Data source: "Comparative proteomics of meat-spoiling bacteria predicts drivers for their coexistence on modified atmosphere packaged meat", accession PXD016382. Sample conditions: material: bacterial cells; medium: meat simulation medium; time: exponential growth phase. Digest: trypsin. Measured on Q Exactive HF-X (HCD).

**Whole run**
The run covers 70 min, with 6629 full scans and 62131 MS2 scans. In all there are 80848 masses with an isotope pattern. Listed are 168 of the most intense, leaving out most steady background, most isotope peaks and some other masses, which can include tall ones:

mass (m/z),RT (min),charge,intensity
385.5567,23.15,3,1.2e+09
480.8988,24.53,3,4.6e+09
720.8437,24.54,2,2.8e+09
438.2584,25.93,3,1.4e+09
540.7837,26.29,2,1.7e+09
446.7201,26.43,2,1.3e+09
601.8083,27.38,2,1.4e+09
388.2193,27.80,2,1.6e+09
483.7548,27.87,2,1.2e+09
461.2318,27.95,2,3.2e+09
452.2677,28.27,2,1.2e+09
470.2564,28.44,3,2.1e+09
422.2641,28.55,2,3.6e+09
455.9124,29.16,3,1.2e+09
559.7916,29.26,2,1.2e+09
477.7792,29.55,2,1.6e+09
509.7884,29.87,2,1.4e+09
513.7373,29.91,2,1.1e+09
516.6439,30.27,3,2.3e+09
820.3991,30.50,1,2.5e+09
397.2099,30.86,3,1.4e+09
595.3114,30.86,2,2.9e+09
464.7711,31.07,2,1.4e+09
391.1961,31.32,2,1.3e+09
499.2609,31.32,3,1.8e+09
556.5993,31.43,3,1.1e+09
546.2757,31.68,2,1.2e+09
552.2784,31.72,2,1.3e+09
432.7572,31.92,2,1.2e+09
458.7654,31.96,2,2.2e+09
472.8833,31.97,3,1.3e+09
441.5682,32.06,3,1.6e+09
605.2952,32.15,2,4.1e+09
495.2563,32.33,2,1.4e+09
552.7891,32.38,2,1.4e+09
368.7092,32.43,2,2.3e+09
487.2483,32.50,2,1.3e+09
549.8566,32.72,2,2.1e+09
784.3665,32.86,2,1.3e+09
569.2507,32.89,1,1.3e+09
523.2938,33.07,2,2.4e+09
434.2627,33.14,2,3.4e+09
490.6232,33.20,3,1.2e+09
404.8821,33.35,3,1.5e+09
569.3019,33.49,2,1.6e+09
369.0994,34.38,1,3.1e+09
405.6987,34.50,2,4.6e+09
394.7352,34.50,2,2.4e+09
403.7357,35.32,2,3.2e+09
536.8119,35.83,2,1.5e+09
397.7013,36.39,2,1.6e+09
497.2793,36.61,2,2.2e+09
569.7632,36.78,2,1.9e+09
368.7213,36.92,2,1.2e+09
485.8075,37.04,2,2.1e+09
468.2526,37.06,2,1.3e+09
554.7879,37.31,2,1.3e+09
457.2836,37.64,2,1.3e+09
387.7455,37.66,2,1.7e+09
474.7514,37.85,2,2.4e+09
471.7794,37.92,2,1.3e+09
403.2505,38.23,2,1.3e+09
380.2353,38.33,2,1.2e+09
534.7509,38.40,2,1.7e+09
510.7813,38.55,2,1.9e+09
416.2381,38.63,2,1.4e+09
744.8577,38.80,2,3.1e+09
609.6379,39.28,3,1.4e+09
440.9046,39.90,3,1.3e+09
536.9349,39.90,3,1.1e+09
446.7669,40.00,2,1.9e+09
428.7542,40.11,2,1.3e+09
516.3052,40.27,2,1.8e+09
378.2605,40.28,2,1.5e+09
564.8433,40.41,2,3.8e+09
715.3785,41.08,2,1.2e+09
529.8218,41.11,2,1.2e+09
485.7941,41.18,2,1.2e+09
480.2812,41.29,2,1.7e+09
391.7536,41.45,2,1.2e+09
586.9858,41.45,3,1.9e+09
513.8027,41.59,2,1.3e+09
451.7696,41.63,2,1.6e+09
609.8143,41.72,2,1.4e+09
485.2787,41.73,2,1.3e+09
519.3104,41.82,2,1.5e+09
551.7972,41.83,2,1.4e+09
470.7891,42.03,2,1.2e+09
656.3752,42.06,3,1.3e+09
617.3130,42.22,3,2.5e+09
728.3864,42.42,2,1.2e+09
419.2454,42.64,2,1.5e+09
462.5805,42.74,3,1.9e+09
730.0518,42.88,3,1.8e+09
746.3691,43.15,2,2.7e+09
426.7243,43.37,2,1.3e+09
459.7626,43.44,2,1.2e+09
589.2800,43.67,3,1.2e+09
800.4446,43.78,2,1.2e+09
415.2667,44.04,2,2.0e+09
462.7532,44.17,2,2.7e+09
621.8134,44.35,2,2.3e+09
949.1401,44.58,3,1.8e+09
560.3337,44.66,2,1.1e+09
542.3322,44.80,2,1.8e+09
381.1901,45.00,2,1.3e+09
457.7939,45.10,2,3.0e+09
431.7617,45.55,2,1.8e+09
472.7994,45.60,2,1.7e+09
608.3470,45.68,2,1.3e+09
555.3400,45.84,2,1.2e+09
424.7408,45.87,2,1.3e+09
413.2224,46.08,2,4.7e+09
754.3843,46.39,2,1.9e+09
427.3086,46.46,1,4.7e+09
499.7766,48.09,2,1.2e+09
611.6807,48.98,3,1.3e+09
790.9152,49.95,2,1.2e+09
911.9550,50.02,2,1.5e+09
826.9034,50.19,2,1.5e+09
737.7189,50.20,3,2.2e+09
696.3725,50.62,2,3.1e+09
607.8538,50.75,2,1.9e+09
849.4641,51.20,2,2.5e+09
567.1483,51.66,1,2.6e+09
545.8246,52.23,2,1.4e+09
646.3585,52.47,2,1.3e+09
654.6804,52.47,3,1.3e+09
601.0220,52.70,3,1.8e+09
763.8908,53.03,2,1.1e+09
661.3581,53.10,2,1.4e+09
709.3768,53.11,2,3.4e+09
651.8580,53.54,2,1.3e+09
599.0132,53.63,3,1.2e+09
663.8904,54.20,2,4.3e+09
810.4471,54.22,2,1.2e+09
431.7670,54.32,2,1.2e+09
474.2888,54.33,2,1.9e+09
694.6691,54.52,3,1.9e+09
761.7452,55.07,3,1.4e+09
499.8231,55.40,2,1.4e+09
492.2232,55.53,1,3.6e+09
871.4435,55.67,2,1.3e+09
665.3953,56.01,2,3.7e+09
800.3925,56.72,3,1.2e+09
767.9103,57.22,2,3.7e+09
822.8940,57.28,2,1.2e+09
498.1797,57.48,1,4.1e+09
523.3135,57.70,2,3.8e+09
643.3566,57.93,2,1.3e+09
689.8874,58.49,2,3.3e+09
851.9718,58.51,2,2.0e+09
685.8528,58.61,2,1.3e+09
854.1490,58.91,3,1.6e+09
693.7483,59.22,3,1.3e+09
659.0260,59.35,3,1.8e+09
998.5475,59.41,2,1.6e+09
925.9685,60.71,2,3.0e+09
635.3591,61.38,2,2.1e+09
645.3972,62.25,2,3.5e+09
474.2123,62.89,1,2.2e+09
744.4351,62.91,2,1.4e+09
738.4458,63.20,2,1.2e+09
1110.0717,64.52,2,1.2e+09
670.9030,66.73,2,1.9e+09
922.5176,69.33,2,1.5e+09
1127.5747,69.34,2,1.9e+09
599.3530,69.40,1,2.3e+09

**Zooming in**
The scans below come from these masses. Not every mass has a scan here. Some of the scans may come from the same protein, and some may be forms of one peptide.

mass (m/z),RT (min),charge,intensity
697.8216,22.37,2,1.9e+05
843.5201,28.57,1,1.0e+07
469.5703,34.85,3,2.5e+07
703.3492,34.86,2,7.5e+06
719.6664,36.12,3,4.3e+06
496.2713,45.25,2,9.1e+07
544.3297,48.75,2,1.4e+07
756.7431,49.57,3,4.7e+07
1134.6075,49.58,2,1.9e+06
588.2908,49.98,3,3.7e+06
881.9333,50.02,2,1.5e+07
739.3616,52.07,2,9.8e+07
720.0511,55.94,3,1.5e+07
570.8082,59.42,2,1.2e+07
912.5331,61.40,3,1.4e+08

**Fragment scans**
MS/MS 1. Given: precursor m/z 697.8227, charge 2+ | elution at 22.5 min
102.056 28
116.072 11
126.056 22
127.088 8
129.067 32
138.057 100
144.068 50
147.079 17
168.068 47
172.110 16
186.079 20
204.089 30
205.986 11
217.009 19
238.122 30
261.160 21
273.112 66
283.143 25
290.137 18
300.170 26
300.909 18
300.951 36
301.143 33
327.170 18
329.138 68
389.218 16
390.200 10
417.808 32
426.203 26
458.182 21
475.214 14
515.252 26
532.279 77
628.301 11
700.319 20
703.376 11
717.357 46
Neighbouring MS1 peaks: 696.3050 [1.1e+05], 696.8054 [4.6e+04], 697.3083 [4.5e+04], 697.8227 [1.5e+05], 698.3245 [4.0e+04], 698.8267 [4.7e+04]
Candidate: unassigned

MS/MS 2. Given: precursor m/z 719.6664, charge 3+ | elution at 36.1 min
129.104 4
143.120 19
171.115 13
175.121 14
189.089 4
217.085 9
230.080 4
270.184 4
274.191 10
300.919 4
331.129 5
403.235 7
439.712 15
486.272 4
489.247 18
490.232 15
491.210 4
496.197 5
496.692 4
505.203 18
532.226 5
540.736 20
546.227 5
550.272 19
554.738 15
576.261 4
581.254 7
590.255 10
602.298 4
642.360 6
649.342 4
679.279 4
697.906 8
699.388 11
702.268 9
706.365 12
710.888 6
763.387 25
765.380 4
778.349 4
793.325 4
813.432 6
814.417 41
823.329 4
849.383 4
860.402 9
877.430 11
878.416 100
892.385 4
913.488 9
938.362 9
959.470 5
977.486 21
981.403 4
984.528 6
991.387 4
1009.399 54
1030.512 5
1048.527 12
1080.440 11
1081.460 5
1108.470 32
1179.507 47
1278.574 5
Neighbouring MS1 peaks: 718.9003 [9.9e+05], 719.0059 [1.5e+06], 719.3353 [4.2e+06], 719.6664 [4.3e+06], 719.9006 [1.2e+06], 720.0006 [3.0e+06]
Candidate: TDNPEHEDAVAVN(deam)GGVM(ox)EVR picked at isotope +1 (90%)
Protein: ATP synthase epsilon chain (atpC, A0AAW9JPK5)
Fragment assignments: 175.121 y1, 274.191 y2, 403.235 y3, 550.272 y4, 649.342 y5, 706.365 y6, 763.387 y7, 878.416 y8, 439.712 y8++, 977.486 y9, 489.247 y9++, 1048.527 y10, 217.085 b2, 331.129 b3, 823.329 b7, 938.362 b8, 1009.399 b9, 505.203 b9++, 1108.470 b10, 554.738 b10++, 1179.507 b11, 590.255 b11++, 1278.574 b12, 486.272 y4-CH4SO, 699.388 y7-CH4SO, 814.417 y8-CH4SO, 860.402 y8-H2O, 913.488 y9-CH4SO, 959.470 y9-H2O, 984.528 y10-CH4SO, 1030.512 y10-H2O, 991.387 b9-H2O, 496.197 b9-H2O++, 496.692 b9-NH3++, 546.227 b10-NH3++, 581.254 b11-H2O++, 189.089 a2, 981.403 a9, 143.120 internal-AV-CO, 171.115 internal-AV, 230.080 internal-DN, 270.184 internal-VAV, 679.279 internal-PEHEDA

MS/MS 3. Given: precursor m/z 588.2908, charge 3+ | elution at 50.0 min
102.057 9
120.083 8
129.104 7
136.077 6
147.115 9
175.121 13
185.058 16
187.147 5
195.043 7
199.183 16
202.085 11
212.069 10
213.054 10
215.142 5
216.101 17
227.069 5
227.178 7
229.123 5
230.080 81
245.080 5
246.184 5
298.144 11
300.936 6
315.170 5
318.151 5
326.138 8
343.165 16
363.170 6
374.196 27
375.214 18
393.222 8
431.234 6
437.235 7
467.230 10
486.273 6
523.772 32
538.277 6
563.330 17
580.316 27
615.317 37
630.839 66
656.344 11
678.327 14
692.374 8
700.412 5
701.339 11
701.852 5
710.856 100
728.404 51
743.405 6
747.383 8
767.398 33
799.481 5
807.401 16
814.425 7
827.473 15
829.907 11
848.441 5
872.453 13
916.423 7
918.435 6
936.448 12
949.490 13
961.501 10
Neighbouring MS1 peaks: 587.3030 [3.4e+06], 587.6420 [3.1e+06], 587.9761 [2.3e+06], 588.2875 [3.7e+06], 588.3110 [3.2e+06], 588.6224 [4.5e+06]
Candidate: DNIC(cam)TIIADSAERER (99%)
Protein: ATP synthase epsilon chain (atpC, A0AAW9JPK5)
Fragment assignments: 175.121 y1, 747.383 y6, 374.196 y6++, 467.230 y8++, 523.772 y9++, 580.316 y10++, 630.839 y11++, 710.856 y12++, 767.398 y13++, 230.080 b2, 343.165 b3, 916.423 y8-NH3, 701.852 y12-H2O++, 212.069 b2-H2O, 213.054 b2-NH3, 326.138 b3-NH3, 202.085 a2, 315.170 a3, 187.147 internal-TI-CO, 199.183 internal-II-CO, 215.142 internal-TI, 227.178 internal-II, 102.057 imm E

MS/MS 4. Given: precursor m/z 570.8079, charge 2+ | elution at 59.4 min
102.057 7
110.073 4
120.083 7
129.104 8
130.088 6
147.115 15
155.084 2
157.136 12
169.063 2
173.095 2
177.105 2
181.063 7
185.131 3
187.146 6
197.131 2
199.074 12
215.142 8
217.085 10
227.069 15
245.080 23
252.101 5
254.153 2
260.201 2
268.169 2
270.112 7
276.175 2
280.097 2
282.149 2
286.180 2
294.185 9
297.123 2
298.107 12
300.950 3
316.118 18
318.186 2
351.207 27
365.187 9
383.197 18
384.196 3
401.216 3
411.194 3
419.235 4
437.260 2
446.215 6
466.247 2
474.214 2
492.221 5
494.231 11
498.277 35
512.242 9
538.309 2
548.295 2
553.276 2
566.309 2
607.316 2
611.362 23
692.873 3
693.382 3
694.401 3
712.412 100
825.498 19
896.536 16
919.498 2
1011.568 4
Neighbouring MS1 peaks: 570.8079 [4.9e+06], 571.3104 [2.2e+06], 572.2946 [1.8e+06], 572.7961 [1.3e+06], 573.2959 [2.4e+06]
Candidate: EDAITLFGFK (99%)
Protein: Holliday junction branch migration complex subunit RuvA (ruvA, A0AAW9JRP3)
Fragment assignments: 147.115 y1, 294.185 y2, 351.207 y3, 498.277 y4, 611.362 y5, 712.412 y6, 825.498 y7, 896.536 y8, 1011.568 y9, 245.080 b2, 316.118 b3, 129.104 y1-H2O, 130.088 y1-NH3, 276.175 y2-H2O, 694.401 y6-H2O, 227.069 b2-H2O, 298.107 b3-H2O, 411.194 b4-H2O, 512.242 b5-H2O, 102.057 a1, 217.085 a2, 157.136 internal-AI-CO, 185.131 internal-AI, 187.146 internal-IT-CO, 197.131 internal-IT-H2O, 215.142 internal-IT, 268.169 internal-AIT-H2O, 286.180 internal-AIT, 318.186 internal-LFG, 419.235 internal-TLFG, 120.083 imm F

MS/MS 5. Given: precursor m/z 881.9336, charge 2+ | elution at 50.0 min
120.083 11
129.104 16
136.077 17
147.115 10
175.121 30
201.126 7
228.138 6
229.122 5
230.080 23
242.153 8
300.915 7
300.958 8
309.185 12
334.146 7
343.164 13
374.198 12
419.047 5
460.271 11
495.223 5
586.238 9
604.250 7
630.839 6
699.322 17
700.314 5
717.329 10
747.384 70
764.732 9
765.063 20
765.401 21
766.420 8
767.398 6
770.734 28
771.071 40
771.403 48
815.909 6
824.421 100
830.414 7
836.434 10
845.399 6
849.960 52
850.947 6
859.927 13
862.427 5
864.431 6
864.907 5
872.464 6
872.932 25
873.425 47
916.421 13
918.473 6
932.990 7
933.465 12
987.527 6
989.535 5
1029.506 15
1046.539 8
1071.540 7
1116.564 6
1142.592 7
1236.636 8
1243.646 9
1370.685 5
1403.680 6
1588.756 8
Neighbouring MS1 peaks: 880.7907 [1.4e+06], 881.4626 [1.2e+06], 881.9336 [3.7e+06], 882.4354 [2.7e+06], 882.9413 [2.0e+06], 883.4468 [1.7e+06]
Same neutral mass as scan 3, in a different charge state and at about the same time. Shared peaks include scan 3's b2, b3, y1, y6, y11++ and y13++.
Candidate: DNIC(cam)TIIADSAERER (99%)
Protein: ATP synthase epsilon chain (atpC, A0AAW9JPK5)
Fragment assignments: 175.121 y1, 460.271 y3, 747.384 y6, 1046.539 y9, 630.839 y11++, 767.398 y13++, 824.421 y14++, 230.080 b2, 343.164 b3, 604.250 b5, 717.329 b6, 830.414 b7, 1588.756 b14, 845.399 y7-NH3, 916.421 y8-NH3, 1029.506 y9-NH3, 1142.592 y10-NH3, 1243.646 y11-NH3, 1403.680 y12-NH3, 815.909 y14-NH3++, 586.238 b5-H2O, 699.322 b6-H2O, 700.314 b6-NH3, 872.932 precursor-H2O++, 873.425 precursor-NH3++, 228.138 internal-NI

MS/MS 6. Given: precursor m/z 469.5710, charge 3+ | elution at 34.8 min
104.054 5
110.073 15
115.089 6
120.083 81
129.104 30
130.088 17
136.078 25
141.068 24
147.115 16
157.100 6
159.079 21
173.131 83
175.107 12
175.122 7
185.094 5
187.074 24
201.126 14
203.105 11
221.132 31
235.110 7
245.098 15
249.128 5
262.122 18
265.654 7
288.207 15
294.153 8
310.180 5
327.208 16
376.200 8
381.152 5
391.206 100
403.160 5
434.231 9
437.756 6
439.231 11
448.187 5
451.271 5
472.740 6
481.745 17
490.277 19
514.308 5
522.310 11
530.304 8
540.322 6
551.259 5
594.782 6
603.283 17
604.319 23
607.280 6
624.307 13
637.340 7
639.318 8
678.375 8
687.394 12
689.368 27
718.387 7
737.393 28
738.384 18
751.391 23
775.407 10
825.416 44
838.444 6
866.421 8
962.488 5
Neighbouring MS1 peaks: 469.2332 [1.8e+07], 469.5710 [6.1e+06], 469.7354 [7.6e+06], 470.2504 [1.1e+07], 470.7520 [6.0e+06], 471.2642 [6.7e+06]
Candidate: SLNEHSTDAYLR picked at isotope +1 (99%)
Protein: Holliday junction branch migration complex subunit RuvA (ruvA, A0AAW9JRP3)
Fragment assignments: 175.122 y1, 288.207 y2, 451.271 y3, 522.310 y4, 637.340 y5, 738.384 y6, 825.416 y7, 962.488 y8, 481.745 y8++, 603.283 y10++, 201.126 b2, 472.740 y8-H2O++, 594.782 y10-NH3++, 607.280 b11-H2O++, 173.131 a2, 110.073 imm H, 136.078 imm Y

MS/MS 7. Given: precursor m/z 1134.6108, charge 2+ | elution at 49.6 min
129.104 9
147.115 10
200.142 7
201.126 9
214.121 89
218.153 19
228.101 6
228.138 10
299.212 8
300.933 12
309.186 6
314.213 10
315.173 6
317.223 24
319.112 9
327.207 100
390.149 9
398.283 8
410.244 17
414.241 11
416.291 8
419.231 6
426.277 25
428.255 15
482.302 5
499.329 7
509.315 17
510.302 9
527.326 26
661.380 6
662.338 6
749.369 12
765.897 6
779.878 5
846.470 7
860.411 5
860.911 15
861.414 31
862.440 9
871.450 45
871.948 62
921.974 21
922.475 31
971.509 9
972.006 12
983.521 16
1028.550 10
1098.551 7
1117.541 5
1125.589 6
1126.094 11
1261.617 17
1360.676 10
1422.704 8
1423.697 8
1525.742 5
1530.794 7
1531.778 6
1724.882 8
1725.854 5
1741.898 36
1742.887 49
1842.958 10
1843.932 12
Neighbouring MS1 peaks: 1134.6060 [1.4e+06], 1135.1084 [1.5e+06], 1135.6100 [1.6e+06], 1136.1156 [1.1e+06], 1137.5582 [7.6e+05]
Candidate: VNIVTPNGLVYDHNANMVVAK (99%)
Protein: ATP synthase epsilon chain (atpC, A0AAW9JPK5)
Fragment assignments: 147.115 y1, 218.153 y2, 317.223 y3, 416.291 y4, 661.380 y6, 983.521 y9, 1098.551 y10, 1261.617 y11, 1360.676 y12, 1530.794 y14, 765.897 y14++, 1741.898 y16, 871.450 y16++, 921.974 y17++, 971.509 y18++, 214.121 b2, 327.207 b3, 426.277 b4, 527.326 b5, 129.104 y1-H2O, 200.142 y2-H2O, 201.126 y2-NH3, 398.283 y4-H2O, 862.440 y16-H2O++, 509.315 b5-H2O, 510.302 b5-NH3, 299.212 a3, 499.329 a5, 1126.094 precursor-NH3++, 228.138 internal-NI, 314.213 internal-IVT, 428.255 internal-NIVT, 871.948 y16++ 13C, 922.475 y17++ 13C, 972.006 y18++ 13C

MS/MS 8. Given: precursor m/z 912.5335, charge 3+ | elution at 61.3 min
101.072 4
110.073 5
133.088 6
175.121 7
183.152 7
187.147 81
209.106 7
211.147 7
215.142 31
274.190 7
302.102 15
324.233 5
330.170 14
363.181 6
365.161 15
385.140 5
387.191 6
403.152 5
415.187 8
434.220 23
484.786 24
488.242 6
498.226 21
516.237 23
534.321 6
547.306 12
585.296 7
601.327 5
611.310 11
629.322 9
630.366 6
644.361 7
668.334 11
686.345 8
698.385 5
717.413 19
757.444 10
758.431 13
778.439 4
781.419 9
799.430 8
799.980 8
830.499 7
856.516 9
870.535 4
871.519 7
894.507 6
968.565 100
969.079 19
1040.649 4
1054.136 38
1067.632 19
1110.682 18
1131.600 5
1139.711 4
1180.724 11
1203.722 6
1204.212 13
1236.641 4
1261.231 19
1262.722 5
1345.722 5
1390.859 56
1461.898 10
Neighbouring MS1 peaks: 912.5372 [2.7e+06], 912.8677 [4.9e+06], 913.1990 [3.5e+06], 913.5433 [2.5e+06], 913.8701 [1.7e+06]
Candidate: TLDGEIGILPQHAPIIVPLQINEVR (99%)
Protein: ATP synthase epsilon chain (atpC, A0AAW9JPK5)
Fragment assignments: 175.121 y1, 274.190 y2, 630.366 y5, 758.431 y6, 871.519 y7, 968.565 y8, 484.786 y8++, 1067.632 y9, 534.321 y9++, 1180.724 y10, 1390.859 y12, 1461.898 y13, 799.980 y14++, 969.079 y17++, 1054.136 y19++, 1110.682 y20++, 1203.722 y22++, 1261.231 y23++, 215.142 b2, 330.170 b3, 387.191 b4, 516.237 b5, 629.322 b6, 686.345 b7, 799.430 b8, 1345.722 b13, 778.439 b15++, 498.226 b5-H2O, 611.310 b6-H2O, 668.334 b7-H2O, 781.419 b8-H2O, 894.507 b9-H2O, 187.147 a2, 488.242 a5, 601.327 a6, 183.152 internal-LP-CO, 209.106 internal-HA, 211.147 internal-LP, 302.102 internal-DGE, 324.233 internal-ILP, 363.181 internal-PQH, 415.187 internal-LDGE, 434.220 internal-PQHA, 644.361 internal-PQHAPI, 101.072 imm Q, 110.073 imm H

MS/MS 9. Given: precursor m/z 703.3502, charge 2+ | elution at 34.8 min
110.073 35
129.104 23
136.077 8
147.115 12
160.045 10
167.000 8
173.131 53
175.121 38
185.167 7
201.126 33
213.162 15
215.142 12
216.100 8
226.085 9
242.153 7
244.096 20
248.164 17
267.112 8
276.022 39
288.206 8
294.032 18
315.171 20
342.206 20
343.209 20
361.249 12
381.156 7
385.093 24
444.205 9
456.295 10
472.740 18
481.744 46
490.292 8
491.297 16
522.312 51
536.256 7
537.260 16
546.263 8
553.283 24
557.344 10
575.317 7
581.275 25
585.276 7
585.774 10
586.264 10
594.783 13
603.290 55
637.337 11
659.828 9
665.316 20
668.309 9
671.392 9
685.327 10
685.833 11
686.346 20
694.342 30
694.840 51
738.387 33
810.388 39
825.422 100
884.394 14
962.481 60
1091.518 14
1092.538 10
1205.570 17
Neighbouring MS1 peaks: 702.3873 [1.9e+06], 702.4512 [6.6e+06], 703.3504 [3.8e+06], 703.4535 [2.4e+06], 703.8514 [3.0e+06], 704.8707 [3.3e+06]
Candidate: SLNEHSTDAYLR (99%)
Protein: Holliday junction branch migration complex subunit RuvA (ruvA, A0AAW9JRP3)
Fragment assignments: 175.121 y1, 288.206 y2, 522.312 y4, 637.337 y5, 738.387 y6, 825.422 y7, 962.481 y8, 481.744 y8++, 1091.518 y9, 546.263 y9++, 1205.570 y10, 603.290 y10++, 659.828 y11++, 201.126 b2, 315.171 b3, 581.275 b5, 668.309 b6, 884.394 b8, 472.740 y8-H2O++, 537.260 y9-H2O++, 173.131 a2, 553.283 a5, 694.342 precursor-H2O++, 694.840 precursor-NH3++, 216.100 internal-NE-CO, 226.085 internal-NE-H2O, 244.096 internal-NE, 267.112 internal-EH, 381.156 internal-NEH, 110.073 imm H, 136.077 imm Y

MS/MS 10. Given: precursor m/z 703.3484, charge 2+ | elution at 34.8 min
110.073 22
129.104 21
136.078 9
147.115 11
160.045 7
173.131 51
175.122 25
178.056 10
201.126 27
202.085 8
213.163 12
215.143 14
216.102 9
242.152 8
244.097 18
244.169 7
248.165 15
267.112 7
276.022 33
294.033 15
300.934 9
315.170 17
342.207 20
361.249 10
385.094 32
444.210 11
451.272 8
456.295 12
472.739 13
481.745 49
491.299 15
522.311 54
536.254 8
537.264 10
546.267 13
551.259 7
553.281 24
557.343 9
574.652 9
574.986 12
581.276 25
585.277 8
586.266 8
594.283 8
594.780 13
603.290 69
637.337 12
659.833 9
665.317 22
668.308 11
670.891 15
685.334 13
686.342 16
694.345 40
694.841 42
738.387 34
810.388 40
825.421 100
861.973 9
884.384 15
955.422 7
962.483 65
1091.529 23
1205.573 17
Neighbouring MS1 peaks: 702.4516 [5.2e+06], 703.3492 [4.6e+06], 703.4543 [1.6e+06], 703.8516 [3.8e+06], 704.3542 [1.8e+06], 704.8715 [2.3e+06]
Same precursor as scan 9 and at about the same time. Shared peaks include that scan's y7, y8, y8++, y9, y9++, y10, y10++ and y11++.
Candidate: SLNEHSTDAYLR (99%)
Protein: Holliday junction branch migration complex subunit RuvA (ruvA, A0AAW9JRP3)
Fragment assignments: 175.122 y1, 451.272 y3, 522.311 y4, 637.337 y5, 738.387 y6, 825.421 y7, 962.483 y8, 481.745 y8++, 1091.529 y9, 546.267 y9++, 1205.573 y10, 603.290 y10++, 659.833 y11++, 201.126 b2, 315.170 b3, 444.210 b4, 581.276 b5, 668.308 b6, 884.384 b8, 955.422 b9, 472.739 y8-H2O++, 537.264 y9-H2O++, 594.283 y10-H2O++, 594.780 y10-NH3++, 173.131 a2, 553.281 a5, 694.345 precursor-H2O++, 694.841 precursor-NH3++, 216.102 internal-NE-CO, 244.097 internal-NE, 267.112 internal-EH, 110.073 imm H, 136.078 imm Y

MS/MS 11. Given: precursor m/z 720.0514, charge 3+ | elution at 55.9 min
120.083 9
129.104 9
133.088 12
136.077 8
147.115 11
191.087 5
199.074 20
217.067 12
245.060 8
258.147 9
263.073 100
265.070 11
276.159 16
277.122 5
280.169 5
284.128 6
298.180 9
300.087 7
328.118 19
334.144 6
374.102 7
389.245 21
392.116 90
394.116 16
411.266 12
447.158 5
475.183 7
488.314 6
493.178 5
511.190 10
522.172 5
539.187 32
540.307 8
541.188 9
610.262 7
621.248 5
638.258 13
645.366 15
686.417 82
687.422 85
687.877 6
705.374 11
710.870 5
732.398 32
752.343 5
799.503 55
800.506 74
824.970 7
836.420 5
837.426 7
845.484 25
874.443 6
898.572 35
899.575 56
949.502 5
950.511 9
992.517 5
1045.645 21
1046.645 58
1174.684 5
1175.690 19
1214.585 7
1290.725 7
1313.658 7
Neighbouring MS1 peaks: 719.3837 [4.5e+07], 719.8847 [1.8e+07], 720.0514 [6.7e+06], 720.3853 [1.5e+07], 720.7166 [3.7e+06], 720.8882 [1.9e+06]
Candidate: GKLDDLMTPADGVISGALQEK (90%)
Protein: Holliday junction branch migration complex subunit RuvA (ruvA, A0AAW9JRP3)
Fragment assignments: 147.115 y1, 276.159 y2, 645.366 y6, 732.398 y7, 845.484 y8, 874.443 b8, 1214.585 b12, 1313.658 b13, 129.104 y1-H2O, 258.147 y2-H2O
Looks chimeric with: M(ox)DEFVLPTVIEK (2+, m/z 718.88): 263.073 b2, 389.245 y3, 392.116 b3, 488.314 y4, 539.187 b4, 638.258 b5, 686.417 y6, 799.503 y7, 898.572 y8, 1045.645 y9, 1174.684 y10

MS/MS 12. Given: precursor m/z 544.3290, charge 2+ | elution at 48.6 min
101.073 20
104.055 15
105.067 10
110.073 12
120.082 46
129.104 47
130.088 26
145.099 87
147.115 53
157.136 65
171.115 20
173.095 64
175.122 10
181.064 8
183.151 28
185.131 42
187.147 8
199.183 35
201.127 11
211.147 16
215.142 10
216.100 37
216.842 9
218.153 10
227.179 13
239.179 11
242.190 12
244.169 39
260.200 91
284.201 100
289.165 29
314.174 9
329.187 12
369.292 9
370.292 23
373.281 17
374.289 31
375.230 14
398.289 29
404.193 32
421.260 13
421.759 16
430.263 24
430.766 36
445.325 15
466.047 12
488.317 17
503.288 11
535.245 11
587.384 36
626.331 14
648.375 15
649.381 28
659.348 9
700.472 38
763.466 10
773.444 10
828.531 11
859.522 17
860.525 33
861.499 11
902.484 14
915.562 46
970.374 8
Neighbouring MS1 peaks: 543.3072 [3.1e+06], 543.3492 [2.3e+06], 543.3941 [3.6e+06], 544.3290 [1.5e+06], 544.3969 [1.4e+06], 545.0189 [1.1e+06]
Candidate: TASQIVLDLK (99%)
Protein: Holliday junction branch migration complex subunit RuvA (ruvA, A0AAW9JRP3)
Fragment assignments: 147.115 y1, 260.200 y2, 375.230 y3, 488.317 y4, 587.384 y5, 700.472 y6, 828.531 y7, 915.562 y8, 173.095 b2, 129.104 y1-H2O, 130.088 y1-NH3, 242.190 y2-H2O, 145.099 a2, 329.187 internal-SQI, 101.073 imm Q

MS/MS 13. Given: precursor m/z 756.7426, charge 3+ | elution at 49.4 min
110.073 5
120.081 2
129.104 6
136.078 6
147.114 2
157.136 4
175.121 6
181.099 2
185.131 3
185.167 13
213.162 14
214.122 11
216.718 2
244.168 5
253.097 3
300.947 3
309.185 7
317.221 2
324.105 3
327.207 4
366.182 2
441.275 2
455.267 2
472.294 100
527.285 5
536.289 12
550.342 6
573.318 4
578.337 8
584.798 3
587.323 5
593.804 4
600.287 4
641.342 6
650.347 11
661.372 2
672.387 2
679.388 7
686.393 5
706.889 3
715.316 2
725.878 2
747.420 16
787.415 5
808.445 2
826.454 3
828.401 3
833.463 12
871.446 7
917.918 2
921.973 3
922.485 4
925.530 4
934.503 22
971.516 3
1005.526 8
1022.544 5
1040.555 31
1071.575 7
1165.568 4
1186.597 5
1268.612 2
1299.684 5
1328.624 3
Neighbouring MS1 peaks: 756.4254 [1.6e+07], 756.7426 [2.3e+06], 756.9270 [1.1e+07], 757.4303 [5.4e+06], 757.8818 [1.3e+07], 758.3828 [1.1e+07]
Same neutral mass as scan 7, in a different charge state and at about the same time. The peaks in common include scan 7's b2, b3, y1, y3, y6, y16++, y17++ and y18++.
Candidate: VNIVTPNGLVYDHNANMVVAK (90%)
Protein: ATP synthase epsilon chain (atpC, A0AAW9JPK5)
Fragment assignments: 147.114 y1, 317.221 y3, 661.372 y6, 871.446 y16++, 921.973 y17++, 971.516 y18++, 214.122 b2, 327.207 b3, 129.104 y1-H2O, 110.073 imm H, 136.078 imm Y
Looks chimeric with: VILDHTFVDPSLR (2+, m/z 756.43): 175.121 y1, 213.162 b2, 441.275 b4, 472.294 y4, 578.337 b5, 587.323 y5, 679.388 b6, 686.393 y6, 826.454 b7, 833.463 y7, 925.530 b8, 934.503 y8, 1040.555 b9, 1071.575 y9, 1186.597 y10, 1299.684 y11

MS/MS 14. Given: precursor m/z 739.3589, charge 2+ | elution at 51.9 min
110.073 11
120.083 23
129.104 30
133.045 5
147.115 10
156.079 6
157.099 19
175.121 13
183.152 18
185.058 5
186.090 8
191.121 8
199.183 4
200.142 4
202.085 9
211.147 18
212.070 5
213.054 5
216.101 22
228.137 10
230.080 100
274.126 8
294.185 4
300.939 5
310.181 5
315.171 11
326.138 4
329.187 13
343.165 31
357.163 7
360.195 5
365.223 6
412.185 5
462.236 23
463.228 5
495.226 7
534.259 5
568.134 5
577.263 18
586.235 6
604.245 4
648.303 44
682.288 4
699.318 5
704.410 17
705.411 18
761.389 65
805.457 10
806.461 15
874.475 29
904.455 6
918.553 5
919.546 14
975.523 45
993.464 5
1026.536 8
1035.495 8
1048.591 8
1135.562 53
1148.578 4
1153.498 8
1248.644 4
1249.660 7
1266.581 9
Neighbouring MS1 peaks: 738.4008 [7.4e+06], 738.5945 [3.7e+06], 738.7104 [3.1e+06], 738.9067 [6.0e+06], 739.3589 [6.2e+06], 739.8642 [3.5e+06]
Compared with scan 3, the neutral mass is about 285.15 Da lighter. Shared peaks include scan 3's b2, b3 and y1. Moved by the same mass: scan 3's y6 to 462.236 (y4 here).
Candidate: DNIC(cam)TIIADSAER (99%)
Protein: ATP synthase epsilon chain (atpC, A0AAW9JPK5)
Fragment assignments: 175.121 y1, 462.236 y4, 577.263 y5, 648.303 y6, 761.389 y7, 874.475 y8, 975.523 y9, 1135.562 y10, 1248.644 y11, 230.080 b2, 343.165 b3, 604.245 b5, 212.070 b2-H2O, 213.054 b2-NH3, 326.138 b3-NH3, 586.235 b5-H2O, 699.318 b6-H2O, 202.085 a2, 315.171 a3, 274.126 internal-IC(cam), 133.045 imm C(cam)
Looks chimeric with: GVANSELTPELAFK (2+, m/z 738.40): 147.115 y1, 157.099 b2, 228.137 b3, 294.185 y2, 365.223 y3, 704.410 y6, 805.457 y7

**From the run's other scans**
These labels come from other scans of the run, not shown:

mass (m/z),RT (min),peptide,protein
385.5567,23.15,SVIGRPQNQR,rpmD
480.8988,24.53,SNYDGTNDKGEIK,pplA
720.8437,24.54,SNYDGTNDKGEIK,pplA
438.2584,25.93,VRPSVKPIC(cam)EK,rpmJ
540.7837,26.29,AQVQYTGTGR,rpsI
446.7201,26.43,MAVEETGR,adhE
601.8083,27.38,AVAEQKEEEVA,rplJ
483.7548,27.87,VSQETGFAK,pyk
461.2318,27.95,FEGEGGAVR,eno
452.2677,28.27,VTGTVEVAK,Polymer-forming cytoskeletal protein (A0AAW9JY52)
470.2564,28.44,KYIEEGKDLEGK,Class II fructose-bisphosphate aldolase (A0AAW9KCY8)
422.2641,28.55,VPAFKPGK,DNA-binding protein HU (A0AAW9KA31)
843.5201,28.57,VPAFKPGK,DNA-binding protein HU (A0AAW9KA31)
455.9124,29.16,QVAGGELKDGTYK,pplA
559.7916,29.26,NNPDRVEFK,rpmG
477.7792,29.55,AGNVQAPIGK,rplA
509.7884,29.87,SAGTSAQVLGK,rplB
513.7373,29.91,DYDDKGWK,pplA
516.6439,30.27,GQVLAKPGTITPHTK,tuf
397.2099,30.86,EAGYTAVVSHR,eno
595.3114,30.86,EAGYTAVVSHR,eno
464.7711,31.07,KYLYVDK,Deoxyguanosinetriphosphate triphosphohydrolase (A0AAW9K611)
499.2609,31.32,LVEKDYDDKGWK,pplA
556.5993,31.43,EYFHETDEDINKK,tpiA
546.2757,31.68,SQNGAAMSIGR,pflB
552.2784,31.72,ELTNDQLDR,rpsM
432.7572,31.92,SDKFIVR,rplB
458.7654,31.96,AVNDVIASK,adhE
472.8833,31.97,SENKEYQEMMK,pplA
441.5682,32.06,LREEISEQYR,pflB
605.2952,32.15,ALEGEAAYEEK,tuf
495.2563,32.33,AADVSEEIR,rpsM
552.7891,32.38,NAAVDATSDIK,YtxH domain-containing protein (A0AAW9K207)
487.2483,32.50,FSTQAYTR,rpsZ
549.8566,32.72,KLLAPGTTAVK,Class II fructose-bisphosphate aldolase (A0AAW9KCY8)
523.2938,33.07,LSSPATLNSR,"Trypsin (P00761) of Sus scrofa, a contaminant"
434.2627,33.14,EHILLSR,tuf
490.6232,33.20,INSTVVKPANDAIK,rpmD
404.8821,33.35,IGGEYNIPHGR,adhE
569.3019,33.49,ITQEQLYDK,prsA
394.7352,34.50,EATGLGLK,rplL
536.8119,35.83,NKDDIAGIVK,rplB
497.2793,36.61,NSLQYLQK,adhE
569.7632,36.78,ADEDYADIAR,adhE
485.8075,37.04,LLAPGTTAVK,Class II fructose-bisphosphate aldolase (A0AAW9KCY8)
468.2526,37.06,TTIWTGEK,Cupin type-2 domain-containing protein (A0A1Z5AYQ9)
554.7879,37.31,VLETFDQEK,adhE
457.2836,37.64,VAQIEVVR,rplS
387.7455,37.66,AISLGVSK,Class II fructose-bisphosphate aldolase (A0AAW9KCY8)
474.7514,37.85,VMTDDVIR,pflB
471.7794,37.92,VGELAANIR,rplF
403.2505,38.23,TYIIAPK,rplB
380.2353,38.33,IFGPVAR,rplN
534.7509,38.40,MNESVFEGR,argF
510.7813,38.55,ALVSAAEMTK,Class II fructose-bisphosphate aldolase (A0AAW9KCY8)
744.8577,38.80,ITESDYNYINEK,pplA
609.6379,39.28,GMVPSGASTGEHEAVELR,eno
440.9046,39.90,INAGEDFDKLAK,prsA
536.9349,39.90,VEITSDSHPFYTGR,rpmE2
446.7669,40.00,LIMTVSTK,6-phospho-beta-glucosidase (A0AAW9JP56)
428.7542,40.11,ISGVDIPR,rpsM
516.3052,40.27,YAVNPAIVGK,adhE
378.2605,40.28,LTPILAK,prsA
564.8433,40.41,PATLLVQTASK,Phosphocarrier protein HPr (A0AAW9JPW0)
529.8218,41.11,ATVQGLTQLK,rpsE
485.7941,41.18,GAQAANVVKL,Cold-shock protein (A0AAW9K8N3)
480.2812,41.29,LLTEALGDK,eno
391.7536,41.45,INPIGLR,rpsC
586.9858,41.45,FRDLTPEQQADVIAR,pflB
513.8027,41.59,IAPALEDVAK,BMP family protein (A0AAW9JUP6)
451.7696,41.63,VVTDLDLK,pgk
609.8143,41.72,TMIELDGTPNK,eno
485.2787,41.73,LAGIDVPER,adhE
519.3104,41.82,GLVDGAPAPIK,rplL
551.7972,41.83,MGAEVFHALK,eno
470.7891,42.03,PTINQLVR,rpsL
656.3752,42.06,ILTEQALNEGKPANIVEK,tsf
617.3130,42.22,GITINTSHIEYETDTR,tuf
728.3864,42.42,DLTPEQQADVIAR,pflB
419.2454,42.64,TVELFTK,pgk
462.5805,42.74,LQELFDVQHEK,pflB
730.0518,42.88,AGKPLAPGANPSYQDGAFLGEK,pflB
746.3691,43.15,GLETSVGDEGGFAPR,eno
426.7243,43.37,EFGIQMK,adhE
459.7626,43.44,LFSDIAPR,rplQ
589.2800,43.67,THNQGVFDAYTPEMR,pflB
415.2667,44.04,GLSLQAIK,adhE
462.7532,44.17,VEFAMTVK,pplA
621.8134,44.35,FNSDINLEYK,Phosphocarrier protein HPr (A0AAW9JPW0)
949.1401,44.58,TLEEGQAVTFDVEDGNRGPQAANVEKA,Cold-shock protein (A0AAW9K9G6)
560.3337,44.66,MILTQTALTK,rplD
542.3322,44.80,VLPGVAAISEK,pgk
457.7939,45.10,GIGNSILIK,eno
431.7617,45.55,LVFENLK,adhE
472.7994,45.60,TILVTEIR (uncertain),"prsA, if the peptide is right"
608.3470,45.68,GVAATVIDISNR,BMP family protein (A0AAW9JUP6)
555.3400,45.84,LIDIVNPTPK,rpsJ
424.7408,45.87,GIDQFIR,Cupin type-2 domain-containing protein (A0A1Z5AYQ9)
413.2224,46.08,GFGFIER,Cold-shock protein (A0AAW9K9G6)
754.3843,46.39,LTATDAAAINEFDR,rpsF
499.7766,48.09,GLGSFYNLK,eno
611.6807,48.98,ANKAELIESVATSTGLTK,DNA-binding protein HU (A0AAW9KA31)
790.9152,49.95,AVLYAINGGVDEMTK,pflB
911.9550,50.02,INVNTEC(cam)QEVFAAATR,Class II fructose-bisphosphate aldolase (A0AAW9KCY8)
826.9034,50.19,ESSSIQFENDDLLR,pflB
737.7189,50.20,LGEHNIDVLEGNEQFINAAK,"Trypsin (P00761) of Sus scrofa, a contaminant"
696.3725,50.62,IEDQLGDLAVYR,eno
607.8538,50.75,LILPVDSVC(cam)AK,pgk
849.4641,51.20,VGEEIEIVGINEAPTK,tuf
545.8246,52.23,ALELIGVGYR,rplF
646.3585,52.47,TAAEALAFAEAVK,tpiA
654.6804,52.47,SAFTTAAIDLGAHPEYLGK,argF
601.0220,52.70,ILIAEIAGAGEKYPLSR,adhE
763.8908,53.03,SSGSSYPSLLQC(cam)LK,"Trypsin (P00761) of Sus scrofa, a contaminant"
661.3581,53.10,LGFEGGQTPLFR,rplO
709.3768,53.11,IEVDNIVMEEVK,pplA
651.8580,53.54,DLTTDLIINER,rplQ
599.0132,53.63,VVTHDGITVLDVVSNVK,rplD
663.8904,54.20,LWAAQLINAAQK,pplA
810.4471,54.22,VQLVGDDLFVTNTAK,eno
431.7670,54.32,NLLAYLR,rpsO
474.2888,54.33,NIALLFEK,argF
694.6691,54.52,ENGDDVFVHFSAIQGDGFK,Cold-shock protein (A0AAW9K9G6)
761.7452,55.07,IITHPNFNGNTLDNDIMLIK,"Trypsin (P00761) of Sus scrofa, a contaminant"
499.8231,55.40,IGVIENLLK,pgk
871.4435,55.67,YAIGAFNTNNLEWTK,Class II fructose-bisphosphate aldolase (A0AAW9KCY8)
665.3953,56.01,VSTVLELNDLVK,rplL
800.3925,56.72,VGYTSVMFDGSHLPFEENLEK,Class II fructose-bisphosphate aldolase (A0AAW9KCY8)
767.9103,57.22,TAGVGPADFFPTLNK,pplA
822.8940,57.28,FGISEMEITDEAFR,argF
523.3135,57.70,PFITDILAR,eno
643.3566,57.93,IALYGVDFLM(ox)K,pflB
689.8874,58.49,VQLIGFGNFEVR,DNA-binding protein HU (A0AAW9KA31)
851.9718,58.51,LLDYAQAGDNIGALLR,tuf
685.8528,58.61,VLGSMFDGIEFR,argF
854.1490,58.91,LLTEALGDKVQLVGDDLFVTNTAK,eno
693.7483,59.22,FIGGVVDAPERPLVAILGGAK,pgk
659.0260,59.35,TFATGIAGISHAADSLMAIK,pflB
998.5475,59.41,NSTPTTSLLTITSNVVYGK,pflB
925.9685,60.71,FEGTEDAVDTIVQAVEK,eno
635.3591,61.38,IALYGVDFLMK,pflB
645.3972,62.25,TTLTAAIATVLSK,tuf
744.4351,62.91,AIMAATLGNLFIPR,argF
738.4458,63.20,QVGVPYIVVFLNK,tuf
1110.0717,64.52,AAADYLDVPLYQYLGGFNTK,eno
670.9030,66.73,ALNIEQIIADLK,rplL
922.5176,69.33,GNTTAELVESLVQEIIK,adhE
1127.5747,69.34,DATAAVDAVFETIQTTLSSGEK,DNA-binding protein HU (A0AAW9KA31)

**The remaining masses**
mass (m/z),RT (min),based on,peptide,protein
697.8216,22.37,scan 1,unknown,-
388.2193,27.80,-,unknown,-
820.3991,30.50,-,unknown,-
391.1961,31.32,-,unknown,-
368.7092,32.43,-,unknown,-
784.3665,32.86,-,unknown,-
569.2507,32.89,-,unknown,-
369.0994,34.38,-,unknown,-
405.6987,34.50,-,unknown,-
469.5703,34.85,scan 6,SLNEHSTDAYLR picked at isotope +1,ruvA
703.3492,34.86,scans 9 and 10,SLNEHSTDAYLR,ruvA
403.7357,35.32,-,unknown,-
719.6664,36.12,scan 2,TDNPEHEDAVAVN(deam)GGVM(ox)EVR picked at isotope +1,atpC
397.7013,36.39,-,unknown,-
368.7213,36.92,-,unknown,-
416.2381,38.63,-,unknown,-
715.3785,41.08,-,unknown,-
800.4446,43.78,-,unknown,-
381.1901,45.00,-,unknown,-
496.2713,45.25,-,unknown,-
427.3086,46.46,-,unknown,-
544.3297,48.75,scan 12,TASQIVLDLK,ruvA
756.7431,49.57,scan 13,VNIVTPNGLVYDHNANMVVAK,atpC
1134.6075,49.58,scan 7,VNIVTPNGLVYDHNANMVVAK,atpC
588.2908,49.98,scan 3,DNIC(cam)TIIADSAERER,atpC
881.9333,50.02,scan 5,DNIC(cam)TIIADSAERER,atpC
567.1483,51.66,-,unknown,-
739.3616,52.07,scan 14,DNIC(cam)TIIADSAER,atpC
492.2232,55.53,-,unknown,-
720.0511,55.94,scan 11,GKLDDLMTPADGVISGALQEK,ruvA
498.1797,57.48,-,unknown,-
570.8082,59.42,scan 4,EDAITLFGFK,ruvA
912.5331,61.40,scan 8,TLDGEIGILPQHAPIIVPLQINEVR,atpC
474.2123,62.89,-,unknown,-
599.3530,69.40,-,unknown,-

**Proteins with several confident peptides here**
- Scans 2, 3, 5, 7, 8, 13 and 14: 5 peptides of ATP synthase epsilon chain (atpC, A0AAW9JPK5). These scans cover residues 6-51 and 55-89 of its 140 residues.
- Scans 4, 6, 9, 10, 11 and 12: 4 peptides of Holliday junction branch migration complex subunit RuvA (ruvA, A0AAW9JRP3). These scans cover residues 54-63, 119-149 and 185-196 of its 206 residues.